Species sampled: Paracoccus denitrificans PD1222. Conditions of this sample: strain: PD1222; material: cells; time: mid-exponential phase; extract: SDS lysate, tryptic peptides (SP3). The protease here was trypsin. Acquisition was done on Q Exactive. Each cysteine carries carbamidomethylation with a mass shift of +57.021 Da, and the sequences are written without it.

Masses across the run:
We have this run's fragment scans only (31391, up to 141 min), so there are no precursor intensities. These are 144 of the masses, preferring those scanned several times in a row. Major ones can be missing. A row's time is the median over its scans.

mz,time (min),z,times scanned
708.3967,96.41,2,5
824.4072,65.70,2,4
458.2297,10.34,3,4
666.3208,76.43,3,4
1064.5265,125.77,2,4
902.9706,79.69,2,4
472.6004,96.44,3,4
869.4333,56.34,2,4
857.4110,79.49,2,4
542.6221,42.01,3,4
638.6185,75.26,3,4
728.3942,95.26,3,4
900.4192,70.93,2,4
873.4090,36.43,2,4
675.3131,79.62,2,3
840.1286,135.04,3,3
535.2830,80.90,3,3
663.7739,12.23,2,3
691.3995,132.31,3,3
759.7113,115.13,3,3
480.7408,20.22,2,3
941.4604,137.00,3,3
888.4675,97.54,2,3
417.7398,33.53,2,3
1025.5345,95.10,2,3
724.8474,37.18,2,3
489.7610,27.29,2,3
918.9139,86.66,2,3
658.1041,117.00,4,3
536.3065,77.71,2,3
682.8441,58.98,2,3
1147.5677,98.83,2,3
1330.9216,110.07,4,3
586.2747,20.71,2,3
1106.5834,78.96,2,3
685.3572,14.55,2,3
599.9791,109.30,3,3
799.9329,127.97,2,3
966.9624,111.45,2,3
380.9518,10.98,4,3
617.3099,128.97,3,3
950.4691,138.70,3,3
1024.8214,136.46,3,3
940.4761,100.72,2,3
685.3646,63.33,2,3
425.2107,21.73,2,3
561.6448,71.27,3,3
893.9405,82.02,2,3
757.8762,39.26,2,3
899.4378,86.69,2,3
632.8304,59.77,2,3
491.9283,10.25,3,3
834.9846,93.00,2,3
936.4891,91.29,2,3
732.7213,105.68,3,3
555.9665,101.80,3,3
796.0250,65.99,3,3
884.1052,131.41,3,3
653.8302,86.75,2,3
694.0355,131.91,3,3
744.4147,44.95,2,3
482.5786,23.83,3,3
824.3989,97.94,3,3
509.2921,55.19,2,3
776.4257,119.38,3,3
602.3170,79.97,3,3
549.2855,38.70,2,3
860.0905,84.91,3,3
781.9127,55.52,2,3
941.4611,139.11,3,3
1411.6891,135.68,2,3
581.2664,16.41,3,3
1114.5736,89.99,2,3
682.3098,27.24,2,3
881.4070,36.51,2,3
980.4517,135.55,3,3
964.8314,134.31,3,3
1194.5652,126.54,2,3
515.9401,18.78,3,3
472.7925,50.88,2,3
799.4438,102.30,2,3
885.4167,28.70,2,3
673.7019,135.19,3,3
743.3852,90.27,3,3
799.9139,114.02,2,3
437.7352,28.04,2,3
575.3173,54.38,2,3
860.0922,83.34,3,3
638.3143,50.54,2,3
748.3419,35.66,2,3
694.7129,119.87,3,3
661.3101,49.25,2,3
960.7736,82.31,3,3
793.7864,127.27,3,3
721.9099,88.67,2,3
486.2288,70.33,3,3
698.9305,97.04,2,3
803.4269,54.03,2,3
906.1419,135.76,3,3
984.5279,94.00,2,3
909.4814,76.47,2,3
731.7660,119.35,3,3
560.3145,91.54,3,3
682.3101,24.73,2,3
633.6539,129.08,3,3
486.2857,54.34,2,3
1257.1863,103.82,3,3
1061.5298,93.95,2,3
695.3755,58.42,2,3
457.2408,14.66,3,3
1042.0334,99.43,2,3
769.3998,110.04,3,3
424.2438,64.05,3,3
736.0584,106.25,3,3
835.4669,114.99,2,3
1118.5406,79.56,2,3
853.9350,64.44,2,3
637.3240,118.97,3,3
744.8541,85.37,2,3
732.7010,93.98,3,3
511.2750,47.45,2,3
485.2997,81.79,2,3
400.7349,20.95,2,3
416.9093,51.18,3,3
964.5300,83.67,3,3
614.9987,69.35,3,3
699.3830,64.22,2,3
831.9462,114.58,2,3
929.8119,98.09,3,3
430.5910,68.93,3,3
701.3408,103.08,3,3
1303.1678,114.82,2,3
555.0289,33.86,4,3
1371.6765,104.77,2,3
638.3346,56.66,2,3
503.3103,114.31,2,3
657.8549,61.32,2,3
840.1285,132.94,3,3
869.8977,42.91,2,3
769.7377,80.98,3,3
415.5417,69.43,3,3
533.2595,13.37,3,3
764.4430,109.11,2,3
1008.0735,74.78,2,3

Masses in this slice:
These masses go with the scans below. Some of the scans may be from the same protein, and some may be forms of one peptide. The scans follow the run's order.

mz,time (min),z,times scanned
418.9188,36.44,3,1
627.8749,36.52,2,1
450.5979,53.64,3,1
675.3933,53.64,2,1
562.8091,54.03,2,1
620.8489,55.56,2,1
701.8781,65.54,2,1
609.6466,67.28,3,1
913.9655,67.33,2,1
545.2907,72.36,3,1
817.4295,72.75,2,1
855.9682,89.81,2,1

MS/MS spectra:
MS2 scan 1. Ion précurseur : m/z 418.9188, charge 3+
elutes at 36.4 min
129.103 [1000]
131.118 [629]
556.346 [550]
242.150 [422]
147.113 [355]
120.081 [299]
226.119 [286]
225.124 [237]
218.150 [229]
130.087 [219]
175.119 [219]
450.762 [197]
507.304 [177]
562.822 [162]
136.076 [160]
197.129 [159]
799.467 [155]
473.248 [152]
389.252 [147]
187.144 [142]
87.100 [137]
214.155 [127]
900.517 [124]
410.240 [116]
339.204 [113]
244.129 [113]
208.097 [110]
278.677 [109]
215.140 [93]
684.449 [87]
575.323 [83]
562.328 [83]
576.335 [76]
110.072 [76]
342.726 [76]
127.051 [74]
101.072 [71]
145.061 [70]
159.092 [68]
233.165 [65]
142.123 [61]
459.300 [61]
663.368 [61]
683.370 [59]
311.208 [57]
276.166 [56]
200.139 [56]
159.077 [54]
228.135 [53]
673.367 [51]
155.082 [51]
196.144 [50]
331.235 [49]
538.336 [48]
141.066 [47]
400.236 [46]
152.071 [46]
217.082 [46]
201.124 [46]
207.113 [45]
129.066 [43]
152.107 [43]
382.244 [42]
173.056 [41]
Proposed peptide: LQLTDKPGALAK
Assignment confidence: 0.99
Peak identities: 147.113: y1, 218.150: y2, 331.235: y3, 556.346: y6, 278.677: y6++, 684.449: y7, 342.726: y7++, 799.467: y8, 400.236: y8++, 900.517: y9, 450.762: y9++, 507.304: y10++, 242.150: b2, 129.103: y1-H2O, 130.087: y1-NH3, 200.139: y2-H2O, 201.124: y2-NH3, 562.328: y11-H2O++, 562.822: y11-NH3++, 225.124: b2-NH3, 214.155: a2, 226.119: int(PGA), 339.204: int(PGAL), 410.240: int(PGALA), 101.072: Q immonium

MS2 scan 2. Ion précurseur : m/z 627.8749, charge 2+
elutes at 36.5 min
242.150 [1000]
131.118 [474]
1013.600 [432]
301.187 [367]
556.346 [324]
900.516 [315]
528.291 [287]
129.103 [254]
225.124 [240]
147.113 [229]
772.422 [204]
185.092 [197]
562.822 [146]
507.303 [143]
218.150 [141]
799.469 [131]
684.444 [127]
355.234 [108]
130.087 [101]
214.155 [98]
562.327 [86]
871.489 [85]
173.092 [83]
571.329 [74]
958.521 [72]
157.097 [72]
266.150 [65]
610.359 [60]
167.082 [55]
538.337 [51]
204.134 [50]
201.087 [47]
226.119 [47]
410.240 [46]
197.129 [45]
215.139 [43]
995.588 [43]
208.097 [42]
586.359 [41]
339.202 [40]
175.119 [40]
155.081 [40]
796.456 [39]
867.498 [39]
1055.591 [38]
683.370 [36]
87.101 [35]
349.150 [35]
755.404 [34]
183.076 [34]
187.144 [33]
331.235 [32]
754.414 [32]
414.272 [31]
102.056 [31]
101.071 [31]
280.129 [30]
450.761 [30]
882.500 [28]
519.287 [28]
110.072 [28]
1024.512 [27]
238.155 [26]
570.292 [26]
The same neutral mass as scan 1, at another charge and at about the same time. Shared peaks include scan 1's y2, y3, y6, y7, y8, y9, y9++ and y10++.
Proposed peptide: LQLTDKPGALAK
Assignment confidence: 0.99
Peak identities: 147.113: y1, 218.150: y2, 331.235: y3, 556.346: y6, 684.444: y7, 799.469: y8, 900.516: y9, 450.761: y9++, 1013.600: y10, 507.303: y10++, 571.329: y11++, 242.150: b2, 355.234: b3, 796.456: b7, 129.103: y1-H2O, 130.087: y1-NH3, 882.500: y9-H2O, 995.588: y10-H2O, 562.327: y11-H2O++, 562.822: y11-NH3++, 225.124: b2-NH3, 214.155: a2, 155.081: int(PG), 187.144: int(LT-CO), 197.129: int(LT-H2O), 215.139: int(LT), 226.119: int(PGA), 339.202: int(PGAL), 410.240: int(PGALA), 101.071: Q immonium
Further peaks fit a co-eluting peptide: EAPSVGEATLPGK (2+), giving 201.087: b2, 204.134: y2, 301.187: y3, 414.272: y4, 586.359: y6, 772.422: y8, 871.489: y9, 958.521: y10

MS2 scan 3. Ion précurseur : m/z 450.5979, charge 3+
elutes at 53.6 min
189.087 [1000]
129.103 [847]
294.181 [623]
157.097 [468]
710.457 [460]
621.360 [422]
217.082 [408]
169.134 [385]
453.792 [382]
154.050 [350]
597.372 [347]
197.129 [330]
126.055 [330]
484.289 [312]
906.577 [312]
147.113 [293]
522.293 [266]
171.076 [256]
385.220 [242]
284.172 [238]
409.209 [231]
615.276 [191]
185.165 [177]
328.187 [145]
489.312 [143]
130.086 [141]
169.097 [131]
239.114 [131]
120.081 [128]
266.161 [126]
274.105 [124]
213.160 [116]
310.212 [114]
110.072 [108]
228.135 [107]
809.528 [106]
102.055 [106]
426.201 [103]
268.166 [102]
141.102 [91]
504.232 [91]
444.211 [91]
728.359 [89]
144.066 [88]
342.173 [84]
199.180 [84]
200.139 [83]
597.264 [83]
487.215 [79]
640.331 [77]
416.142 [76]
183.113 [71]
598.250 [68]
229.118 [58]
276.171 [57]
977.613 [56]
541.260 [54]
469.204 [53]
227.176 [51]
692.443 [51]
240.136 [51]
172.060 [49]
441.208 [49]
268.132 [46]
Proposed peptide: SEGVAPVLIVTHK
Assignment confidence: 0.99
Peak identities: 147.113: y1, 284.172: y2, 385.220: y3, 484.289: y4, 597.372: y5, 710.457: y6, 809.528: y7, 906.577: y8, 453.792: y8++, 977.613: y9, 489.312: y9++, 217.082: b2, 274.105: b3, 444.211: b5, 541.260: b6, 640.331: b7, 129.103: y1-H2O, 130.086: y1-NH3, 266.161: y2-H2O, 692.443: y6-H2O, 426.201: b5-H2O, 189.087: a2, 141.102: int(AP-CO), 157.097: int(GV), 169.097: int(AP), 169.134: int(PV-CO), 185.165: int(VL-CO), 197.129: int(PV), 199.180: int(LI-CO), 213.160: int(VL), 227.176: int(LI), 228.135: int(GVA), 239.114: int(TH), 268.166: int(VAP), 310.212: int(PVL), 102.055: E immonium, 110.072: H immonium
Further peaks fit a co-eluting peptide: AKDGDQIVIDFK (3+), giving 200.139: b2, 294.181: y2, 409.209: y3, 487.215: b5, 522.293: y4, 615.276: b6, 621.360: y5, 728.359: b7

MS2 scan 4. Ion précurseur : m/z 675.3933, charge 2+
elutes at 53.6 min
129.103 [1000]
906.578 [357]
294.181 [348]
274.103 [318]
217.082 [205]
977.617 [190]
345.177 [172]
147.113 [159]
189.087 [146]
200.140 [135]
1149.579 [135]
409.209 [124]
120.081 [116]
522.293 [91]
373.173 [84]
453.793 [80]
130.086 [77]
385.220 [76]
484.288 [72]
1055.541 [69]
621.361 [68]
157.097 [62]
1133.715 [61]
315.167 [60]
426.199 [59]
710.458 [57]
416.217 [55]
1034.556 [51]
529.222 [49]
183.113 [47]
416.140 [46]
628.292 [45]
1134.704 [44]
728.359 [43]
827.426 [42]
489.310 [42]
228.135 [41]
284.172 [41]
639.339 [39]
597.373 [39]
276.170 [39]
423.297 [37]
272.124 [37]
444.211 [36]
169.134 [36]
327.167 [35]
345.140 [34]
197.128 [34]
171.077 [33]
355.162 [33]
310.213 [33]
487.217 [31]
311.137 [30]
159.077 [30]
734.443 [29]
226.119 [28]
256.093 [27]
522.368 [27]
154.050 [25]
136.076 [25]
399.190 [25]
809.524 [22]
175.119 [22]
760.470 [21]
Same neutral mass as scan 3, in a different charge state and at about the same time. Shared peaks include scan 3's y4, y5, y6, y7, y8, y8++, y9 and y9++.
Proposed peptide: SEGVAPVLIVTHK
Assignment confidence: 0.99
Peak identities: 147.113: y1, 284.172: y2, 385.220: y3, 484.288: y4, 597.373: y5, 710.458: y6, 809.524: y7, 906.578: y8, 453.793: y8++, 977.617: y9, 489.310: y9++, 1133.715: y11, 217.082: b2, 274.103: b3, 373.173: b4, 444.211: b5, 129.103: y1-H2O, 130.086: y1-NH3, 256.093: b3-H2O, 355.162: b4-H2O, 426.199: b5-H2O, 189.087: a2, 345.177: a4, 416.217: a5, 228.135: int(GVA), 310.213: int(PVL), 423.297: int(PVLI), 522.368: int(PVLIV)
Further peaks fit a co-eluting peptide: AKDGDQIVIDFK (2+), giving 200.140: b2, 294.181: y2, 315.167: b3, 409.209: y3, 487.217: b5, 522.293: y4, 621.361: y5, 728.359: b7, 734.443: y6, 827.426: b8, 1034.556: y9, 1055.541: b10, 1149.579: y10

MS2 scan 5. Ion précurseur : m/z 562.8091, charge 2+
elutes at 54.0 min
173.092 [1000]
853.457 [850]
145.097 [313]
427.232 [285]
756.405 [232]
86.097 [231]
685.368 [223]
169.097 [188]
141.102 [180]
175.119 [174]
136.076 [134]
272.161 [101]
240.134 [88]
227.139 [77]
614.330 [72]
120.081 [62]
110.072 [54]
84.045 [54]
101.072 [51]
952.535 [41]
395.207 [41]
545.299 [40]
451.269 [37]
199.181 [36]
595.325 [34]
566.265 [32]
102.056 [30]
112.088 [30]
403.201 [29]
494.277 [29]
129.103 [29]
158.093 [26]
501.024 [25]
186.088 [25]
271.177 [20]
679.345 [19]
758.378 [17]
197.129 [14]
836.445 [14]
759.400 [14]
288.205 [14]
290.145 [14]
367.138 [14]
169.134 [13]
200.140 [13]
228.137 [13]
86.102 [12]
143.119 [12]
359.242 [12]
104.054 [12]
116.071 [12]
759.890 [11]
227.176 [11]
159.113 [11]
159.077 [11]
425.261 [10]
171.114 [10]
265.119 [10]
Proposed peptide: TAVPAAYYIR
Assignment confidence: 0.80
Close rivals: TAVPAAYYLR, probability 0.20
The I/L forms fit the peaks equally well.
Peak identities, taking the likeliest candidate: 175.119: y1, 288.205: y2, 451.269: y3, 614.330: y4, 685.368: y5, 756.405: y6, 853.457: y7, 427.232: y7++, 952.535: y8, 173.092: b2, 272.161: b3, 158.093: y1-NH3, 271.177: y2-NH3, 145.097: a2, 141.102: int(PA-CO), 143.119: int(AV-CO), 169.097: int(PA), 169.134: int(VP-CO), 171.114: int(AV), 197.129: int(VP), 240.134: int(PAA), 403.201: int(PAAY), 566.265: int(PAAYY), 679.345: int(PAAYYI), 86.097: L/I immonium, 112.088: R-NH3 immonium, 136.076: Y immonium
Further peaks fit a co-eluting peptide: DNHFLNGQYTVYGR (3+), giving 367.138: b3, 395.207: y3, 494.277: y4, 595.325: y5

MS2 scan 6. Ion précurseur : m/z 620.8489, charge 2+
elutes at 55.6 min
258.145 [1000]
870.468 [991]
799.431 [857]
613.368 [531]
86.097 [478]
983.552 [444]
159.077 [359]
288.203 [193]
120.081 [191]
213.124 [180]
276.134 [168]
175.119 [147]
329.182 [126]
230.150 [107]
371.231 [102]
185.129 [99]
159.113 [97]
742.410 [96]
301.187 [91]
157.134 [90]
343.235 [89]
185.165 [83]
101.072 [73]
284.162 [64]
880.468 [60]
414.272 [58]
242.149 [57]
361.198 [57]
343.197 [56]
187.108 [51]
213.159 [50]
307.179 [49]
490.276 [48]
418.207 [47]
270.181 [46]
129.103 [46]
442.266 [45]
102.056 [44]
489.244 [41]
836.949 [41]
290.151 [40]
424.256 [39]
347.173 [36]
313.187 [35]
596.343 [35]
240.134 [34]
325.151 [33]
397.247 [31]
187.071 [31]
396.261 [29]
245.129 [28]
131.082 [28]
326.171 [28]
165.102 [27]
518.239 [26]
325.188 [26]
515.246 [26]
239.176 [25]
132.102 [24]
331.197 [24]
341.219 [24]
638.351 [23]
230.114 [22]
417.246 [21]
Proposed peptide: TGVIAGEPVELR
Assignment confidence: 0.99
Peak identities: 175.119: y1, 288.203: y2, 417.246: y3, 613.368: y5, 742.410: y6, 799.431: y7, 870.468: y8, 983.552: y9, 159.077: b2, 258.145: b3, 371.231: b4, 442.266: b5, 596.343: y5-NH3, 240.134: b3-H2O, 424.256: b5-H2O, 131.082: a2, 230.150: a3, 343.235: a4, 414.272: a5, 157.134: int(IA-CO), 185.129: int(IA), 185.165: int(VI-CO), 187.071: int(GE), 213.159: int(VI), 242.149: int(IAG), 270.181: int(GVI), 326.171: int(EPV), 341.219: int(GVIA), 86.097: L/I immonium, 102.056: E immonium

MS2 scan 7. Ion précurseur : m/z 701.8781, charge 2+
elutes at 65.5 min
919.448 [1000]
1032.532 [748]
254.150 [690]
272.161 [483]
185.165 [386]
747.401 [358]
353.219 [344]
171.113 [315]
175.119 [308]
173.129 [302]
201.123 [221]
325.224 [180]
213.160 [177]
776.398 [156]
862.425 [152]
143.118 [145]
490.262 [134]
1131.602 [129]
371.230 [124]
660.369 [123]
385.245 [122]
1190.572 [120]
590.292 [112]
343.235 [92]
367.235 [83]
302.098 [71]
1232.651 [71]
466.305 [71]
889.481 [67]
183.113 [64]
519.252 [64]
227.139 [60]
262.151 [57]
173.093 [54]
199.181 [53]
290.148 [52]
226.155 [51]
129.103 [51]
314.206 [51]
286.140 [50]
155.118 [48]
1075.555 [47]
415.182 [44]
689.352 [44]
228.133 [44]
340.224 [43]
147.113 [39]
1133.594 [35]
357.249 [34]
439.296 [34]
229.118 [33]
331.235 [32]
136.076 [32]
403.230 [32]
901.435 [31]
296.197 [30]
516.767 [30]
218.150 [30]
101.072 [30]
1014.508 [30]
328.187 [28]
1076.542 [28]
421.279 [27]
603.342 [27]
Proposed peptide: VATVLGDSGISIDR
Assignment confidence: 0.99
Peak identities: 175.119: y1, 290.148: y2, 403.230: y3, 490.262: y4, 603.342: y5, 660.369: y6, 747.401: y7, 862.425: y8, 919.448: y9, 1032.532: y10, 516.767: y10++, 1131.602: y11, 1232.651: y12, 171.113: b2, 272.161: b3, 371.230: b4, 901.435: y9-H2O, 254.150: b3-H2O, 353.219: b4-H2O, 466.305: b5-H2O, 143.118: a2, 343.235: a4, 173.093: int(AT), 173.129: int(TV-CO), 183.113: int(TV-H2O), 201.123: int(TV), 229.118: int(ID), 286.140: int(LGD), 296.197: int(TVL-H2O), 314.206: int(TVL), 385.245: int(ATVL)
Further peaks fit a co-eluting peptide: VLDGEIGQEMLAK (2+), giving 147.113: y1, 213.160: b2, 218.150: y2, 328.187: b3, 331.235: y3, 776.398: y7, 889.481: y8, 1190.572: y11

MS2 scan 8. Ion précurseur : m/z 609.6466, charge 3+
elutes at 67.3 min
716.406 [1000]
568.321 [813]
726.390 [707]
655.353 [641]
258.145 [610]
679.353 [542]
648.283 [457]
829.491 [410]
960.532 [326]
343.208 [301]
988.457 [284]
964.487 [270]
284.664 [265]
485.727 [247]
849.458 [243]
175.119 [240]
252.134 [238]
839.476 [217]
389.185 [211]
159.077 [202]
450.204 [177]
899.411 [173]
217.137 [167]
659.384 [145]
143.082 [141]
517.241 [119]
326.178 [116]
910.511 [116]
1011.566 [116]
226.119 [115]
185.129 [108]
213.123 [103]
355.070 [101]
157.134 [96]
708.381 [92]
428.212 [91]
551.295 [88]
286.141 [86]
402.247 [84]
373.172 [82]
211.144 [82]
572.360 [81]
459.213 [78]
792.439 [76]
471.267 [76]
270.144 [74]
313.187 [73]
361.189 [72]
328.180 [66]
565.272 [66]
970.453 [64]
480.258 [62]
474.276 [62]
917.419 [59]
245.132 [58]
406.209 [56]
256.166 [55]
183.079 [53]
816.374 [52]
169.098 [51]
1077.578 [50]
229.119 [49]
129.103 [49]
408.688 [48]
Proposed peptide: MPSFGQPATALASPQPAR
Assignment confidence: 0.99
Peak identities: 175.119: y1, 343.208: y3, 471.267: y4, 568.321: y5, 284.664: y5++, 655.353: y6, 328.180: y6++, 726.390: y7, 839.476: y8, 910.511: y9, 1011.566: y10, 648.283: b6, 816.374: b8, 917.419: b9, 988.457: b10, 551.295: y5-NH3, 708.381: y7-H2O, 899.411: b9-H2O, 970.453: b10-H2O, 157.134: int(AL-CO), 169.098: int(PA), 185.129: int(AL), 226.119: int(QP), 252.134: int(PAT-H2O), 256.166: int(ALA), 270.144: int(PAT), 517.241: int(PSFGQ)
Further peaks fit a co-eluting peptide: TGVMIGSGIGGLR (2+), giving 159.077: b2, 258.145: b3, 389.185: b4, 402.247: y4, 659.384: y7, 716.406: y8, 829.491: y9, 960.532: y10

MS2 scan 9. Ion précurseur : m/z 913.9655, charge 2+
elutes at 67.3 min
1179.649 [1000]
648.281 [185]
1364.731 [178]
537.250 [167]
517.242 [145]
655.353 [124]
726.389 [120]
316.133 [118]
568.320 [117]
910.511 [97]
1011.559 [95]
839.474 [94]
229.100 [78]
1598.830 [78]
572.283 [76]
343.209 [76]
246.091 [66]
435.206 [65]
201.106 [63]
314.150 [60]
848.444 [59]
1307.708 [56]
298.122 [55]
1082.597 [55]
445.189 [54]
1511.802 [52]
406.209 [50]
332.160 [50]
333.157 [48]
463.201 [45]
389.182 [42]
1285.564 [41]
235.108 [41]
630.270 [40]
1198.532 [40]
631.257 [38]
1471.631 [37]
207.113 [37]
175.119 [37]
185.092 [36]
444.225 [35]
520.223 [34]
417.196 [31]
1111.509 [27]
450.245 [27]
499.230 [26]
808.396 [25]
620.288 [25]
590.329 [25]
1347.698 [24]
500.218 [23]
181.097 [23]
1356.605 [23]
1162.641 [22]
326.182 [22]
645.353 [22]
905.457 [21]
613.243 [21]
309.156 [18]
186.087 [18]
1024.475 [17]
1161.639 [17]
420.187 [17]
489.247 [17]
The same neutral mass as scan 8, in a different charge state and at about the same time. The peaks in common include scan 8's y1, y3, y5, y6, y7, y8, y9 and y10.
Proposed peptide: MPSFGQPATALASPQPAR
Assignment confidence: 0.99
Peak identities: 175.119: y1, 343.209: y3, 568.320: y5, 655.353: y6, 726.389: y7, 839.474: y8, 910.511: y9, 1011.559: y10, 1082.597: y11, 1179.649: y12, 590.329: y12++, 1307.708: y13, 1364.731: y14, 1511.802: y15, 1598.830: y16, 848.444: y17++, 229.100: b2, 316.133: b3, 463.201: b4, 520.223: b5, 648.281: b6, 326.182: y3-NH3, 1161.639: y12-H2O, 645.353: y13-H2O++, 1347.698: y14-NH3, 298.122: b3-H2O, 445.189: b4-H2O, 630.270: b6-H2O, 631.257: b6-NH3, 201.106: a2, 435.206: a4, 620.288: a6, 905.457: p-NH3++, 185.092: int(PS), 186.087: int(GQ), 207.113: int(SF-CO), 235.108: int(SF), 314.150: int(PSF-H2O), 332.160: int(PSF), 333.157: int(FGQ), 389.182: int(PSFG), 420.187: int(SFGQ), 517.242: int(PSFGQ), 1162.641: y12-H2O isotope

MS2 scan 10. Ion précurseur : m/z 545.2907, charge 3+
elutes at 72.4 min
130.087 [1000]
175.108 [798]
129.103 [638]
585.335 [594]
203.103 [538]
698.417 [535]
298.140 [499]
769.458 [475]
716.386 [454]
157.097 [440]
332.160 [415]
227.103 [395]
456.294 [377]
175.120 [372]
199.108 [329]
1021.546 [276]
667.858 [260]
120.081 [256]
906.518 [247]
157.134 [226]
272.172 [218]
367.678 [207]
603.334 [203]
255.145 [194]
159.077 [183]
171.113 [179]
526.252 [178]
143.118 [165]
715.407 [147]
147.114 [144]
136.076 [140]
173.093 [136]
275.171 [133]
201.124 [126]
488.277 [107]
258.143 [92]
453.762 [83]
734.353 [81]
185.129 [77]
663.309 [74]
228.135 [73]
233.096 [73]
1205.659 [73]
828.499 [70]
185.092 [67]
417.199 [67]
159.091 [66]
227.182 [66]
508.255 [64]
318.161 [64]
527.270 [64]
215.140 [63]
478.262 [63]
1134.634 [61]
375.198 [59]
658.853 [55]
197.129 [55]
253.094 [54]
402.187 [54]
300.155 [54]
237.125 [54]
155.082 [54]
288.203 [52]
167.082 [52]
Proposed peptide: TTPEAIDHAIEALPR
Assignment confidence: 0.99
Peak identities: 175.120: y1, 272.172: y2, 456.294: y4, 585.335: y5, 698.417: y6, 769.458: y7, 906.518: y8, 453.762: y8++, 1021.546: y9, 1134.634: y10, 1205.659: y11, 603.334: y11++, 667.858: y12++, 716.386: y13++, 203.103: b2, 300.155: b3, 255.145: y2-NH3, 658.853: y12-H2O++, 185.092: b2-H2O, 175.108: a2, 157.134: int(AI-CO), 171.113: int(TP-CO), 185.129: int(AI), 199.108: int(TP), 227.103: int(PE), 253.094: int(DH), 298.140: int(PEA), 526.252: int(PEAID), 663.309: int(PEAIDH)

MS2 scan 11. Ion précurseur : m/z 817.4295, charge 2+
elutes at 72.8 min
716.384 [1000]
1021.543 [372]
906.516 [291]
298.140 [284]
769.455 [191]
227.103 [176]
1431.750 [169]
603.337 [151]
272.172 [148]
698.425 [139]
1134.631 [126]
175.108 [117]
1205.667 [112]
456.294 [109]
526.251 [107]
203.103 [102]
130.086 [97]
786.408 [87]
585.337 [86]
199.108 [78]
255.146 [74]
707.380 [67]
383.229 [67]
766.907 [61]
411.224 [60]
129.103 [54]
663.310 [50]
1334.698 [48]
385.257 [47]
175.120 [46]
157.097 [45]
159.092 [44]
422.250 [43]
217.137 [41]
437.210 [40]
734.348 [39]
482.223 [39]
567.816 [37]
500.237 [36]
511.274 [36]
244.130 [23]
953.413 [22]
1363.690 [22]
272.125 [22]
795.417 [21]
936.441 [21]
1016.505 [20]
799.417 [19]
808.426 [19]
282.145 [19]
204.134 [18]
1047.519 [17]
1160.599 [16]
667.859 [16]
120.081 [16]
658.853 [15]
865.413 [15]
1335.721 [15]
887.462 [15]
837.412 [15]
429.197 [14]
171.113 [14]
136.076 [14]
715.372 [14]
The same neutral mass as scan 10, at another charge and at about the same time. Shared peaks include that scan's y7, y8, y9, y10, y11, y11++, y12++ and y13++.
Proposed peptide: TTPEAIDHAIEALPR
Assignment confidence: 0.99
Peak identities: 175.120: y1, 272.172: y2, 385.257: y3, 456.294: y4, 585.337: y5, 698.425: y6, 769.455: y7, 906.516: y8, 1021.543: y9, 511.274: y9++, 1134.631: y10, 567.816: y10++, 1205.667: y11, 603.337: y11++, 1334.698: y12, 667.859: y12++, 1431.750: y13, 716.384: y13++, 766.907: y14++, 203.103: b2, 429.197: b4, 500.237: b5, 865.413: b8, 936.441: b9, 255.146: y2-NH3, 658.853: y12-H2O++, 707.380: y13-H2O++, 282.145: b3-H2O, 482.223: b5-H2O, 175.108: a2, 837.412: a8, 808.426: p-H2O++, 171.113: int(TP-CO), 199.108: int(TP), 227.103: int(PE), 298.140: int(PEA), 411.224: int(PEAI), 526.251: int(PEAID), 663.310: int(PEAIDH)

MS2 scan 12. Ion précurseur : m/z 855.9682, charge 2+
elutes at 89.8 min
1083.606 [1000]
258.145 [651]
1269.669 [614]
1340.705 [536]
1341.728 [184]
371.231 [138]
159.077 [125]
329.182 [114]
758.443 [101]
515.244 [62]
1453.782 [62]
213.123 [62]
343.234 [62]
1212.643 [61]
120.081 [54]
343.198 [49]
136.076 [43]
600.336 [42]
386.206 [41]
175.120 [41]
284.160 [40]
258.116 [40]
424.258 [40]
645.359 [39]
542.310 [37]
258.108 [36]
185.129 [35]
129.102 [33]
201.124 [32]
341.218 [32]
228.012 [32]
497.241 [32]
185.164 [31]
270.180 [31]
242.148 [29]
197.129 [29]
Compared with scan 6, this peptide measures about 470.24 Da heavier. Recurring here: scan 6's b2, b3 and b4. Moved by the same mass: scan 6's y1 to 645.359 (y5 here), y2 to 758.443 (y6 here), y5 to 1083.606 (y9 here), y6 to 1212.643 (y10 here), y7 to 1269.669 (y11 here).
Proposed peptide: TGVIAGEPVELRIEEV
Assignment confidence: 0.99
Peak identities: 645.359: y5, 758.443: y6, 1083.606: y9, 542.310: y9++, 1212.643: y10, 1269.669: y11, 1340.705: y12, 1453.782: y13, 159.077: b2, 258.145: b3, 371.231: b4, 424.258: b5-H2O, 343.234: a4, 185.129: int(IA), 197.129: int(PV), 258.108: int(AGE), 270.180: int(GVI), 341.218: int(GVIA)

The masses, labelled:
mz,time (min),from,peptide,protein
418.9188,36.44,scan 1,LQLTDKPGALAK,Homoserine dehydrogenase (A1B8A1)
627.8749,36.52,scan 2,LQLTDKPGALAK,Homoserine dehydrogenase (A1B8A1)
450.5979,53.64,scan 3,SEGVAPVLIVTHK,Homoserine dehydrogenase (A1B8A1)
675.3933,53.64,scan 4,SEGVAPVLIVTHK,Homoserine dehydrogenase (A1B8A1)
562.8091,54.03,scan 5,TAVPAAYYIR (I or L uncertain),Homoserine dehydrogenase (A1B8A1)
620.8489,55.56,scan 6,TGVIAGEPVELR,Homoserine dehydrogenase (A1B8A1)
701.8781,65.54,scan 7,VATVLGDSGISIDR,Homoserine dehydrogenase (A1B8A1)
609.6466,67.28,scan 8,MPSFGQPATALASPQPAR,Homoserine dehydrogenase (A1B8A1)
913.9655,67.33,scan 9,MPSFGQPATALASPQPAR,Homoserine dehydrogenase (A1B8A1)
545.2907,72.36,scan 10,TTPEAIDHAIEALPR,Homoserine dehydrogenase (A1B8A1)
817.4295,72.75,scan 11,TTPEAIDHAIEALPR,Homoserine dehydrogenase (A1B8A1)
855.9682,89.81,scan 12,TGVIAGEPVELRIEEV,Homoserine dehydrogenase (A1B8A1)

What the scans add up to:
- Scans 1, 2, 3, 4, 5, 6, 7, 8, 9, 10, 11 and 12: 8 peptides of Homoserine dehydrogenase (Pden_3678, A1B8A1). These scans cover residues 333-386 and 395-438 of its 438 residues.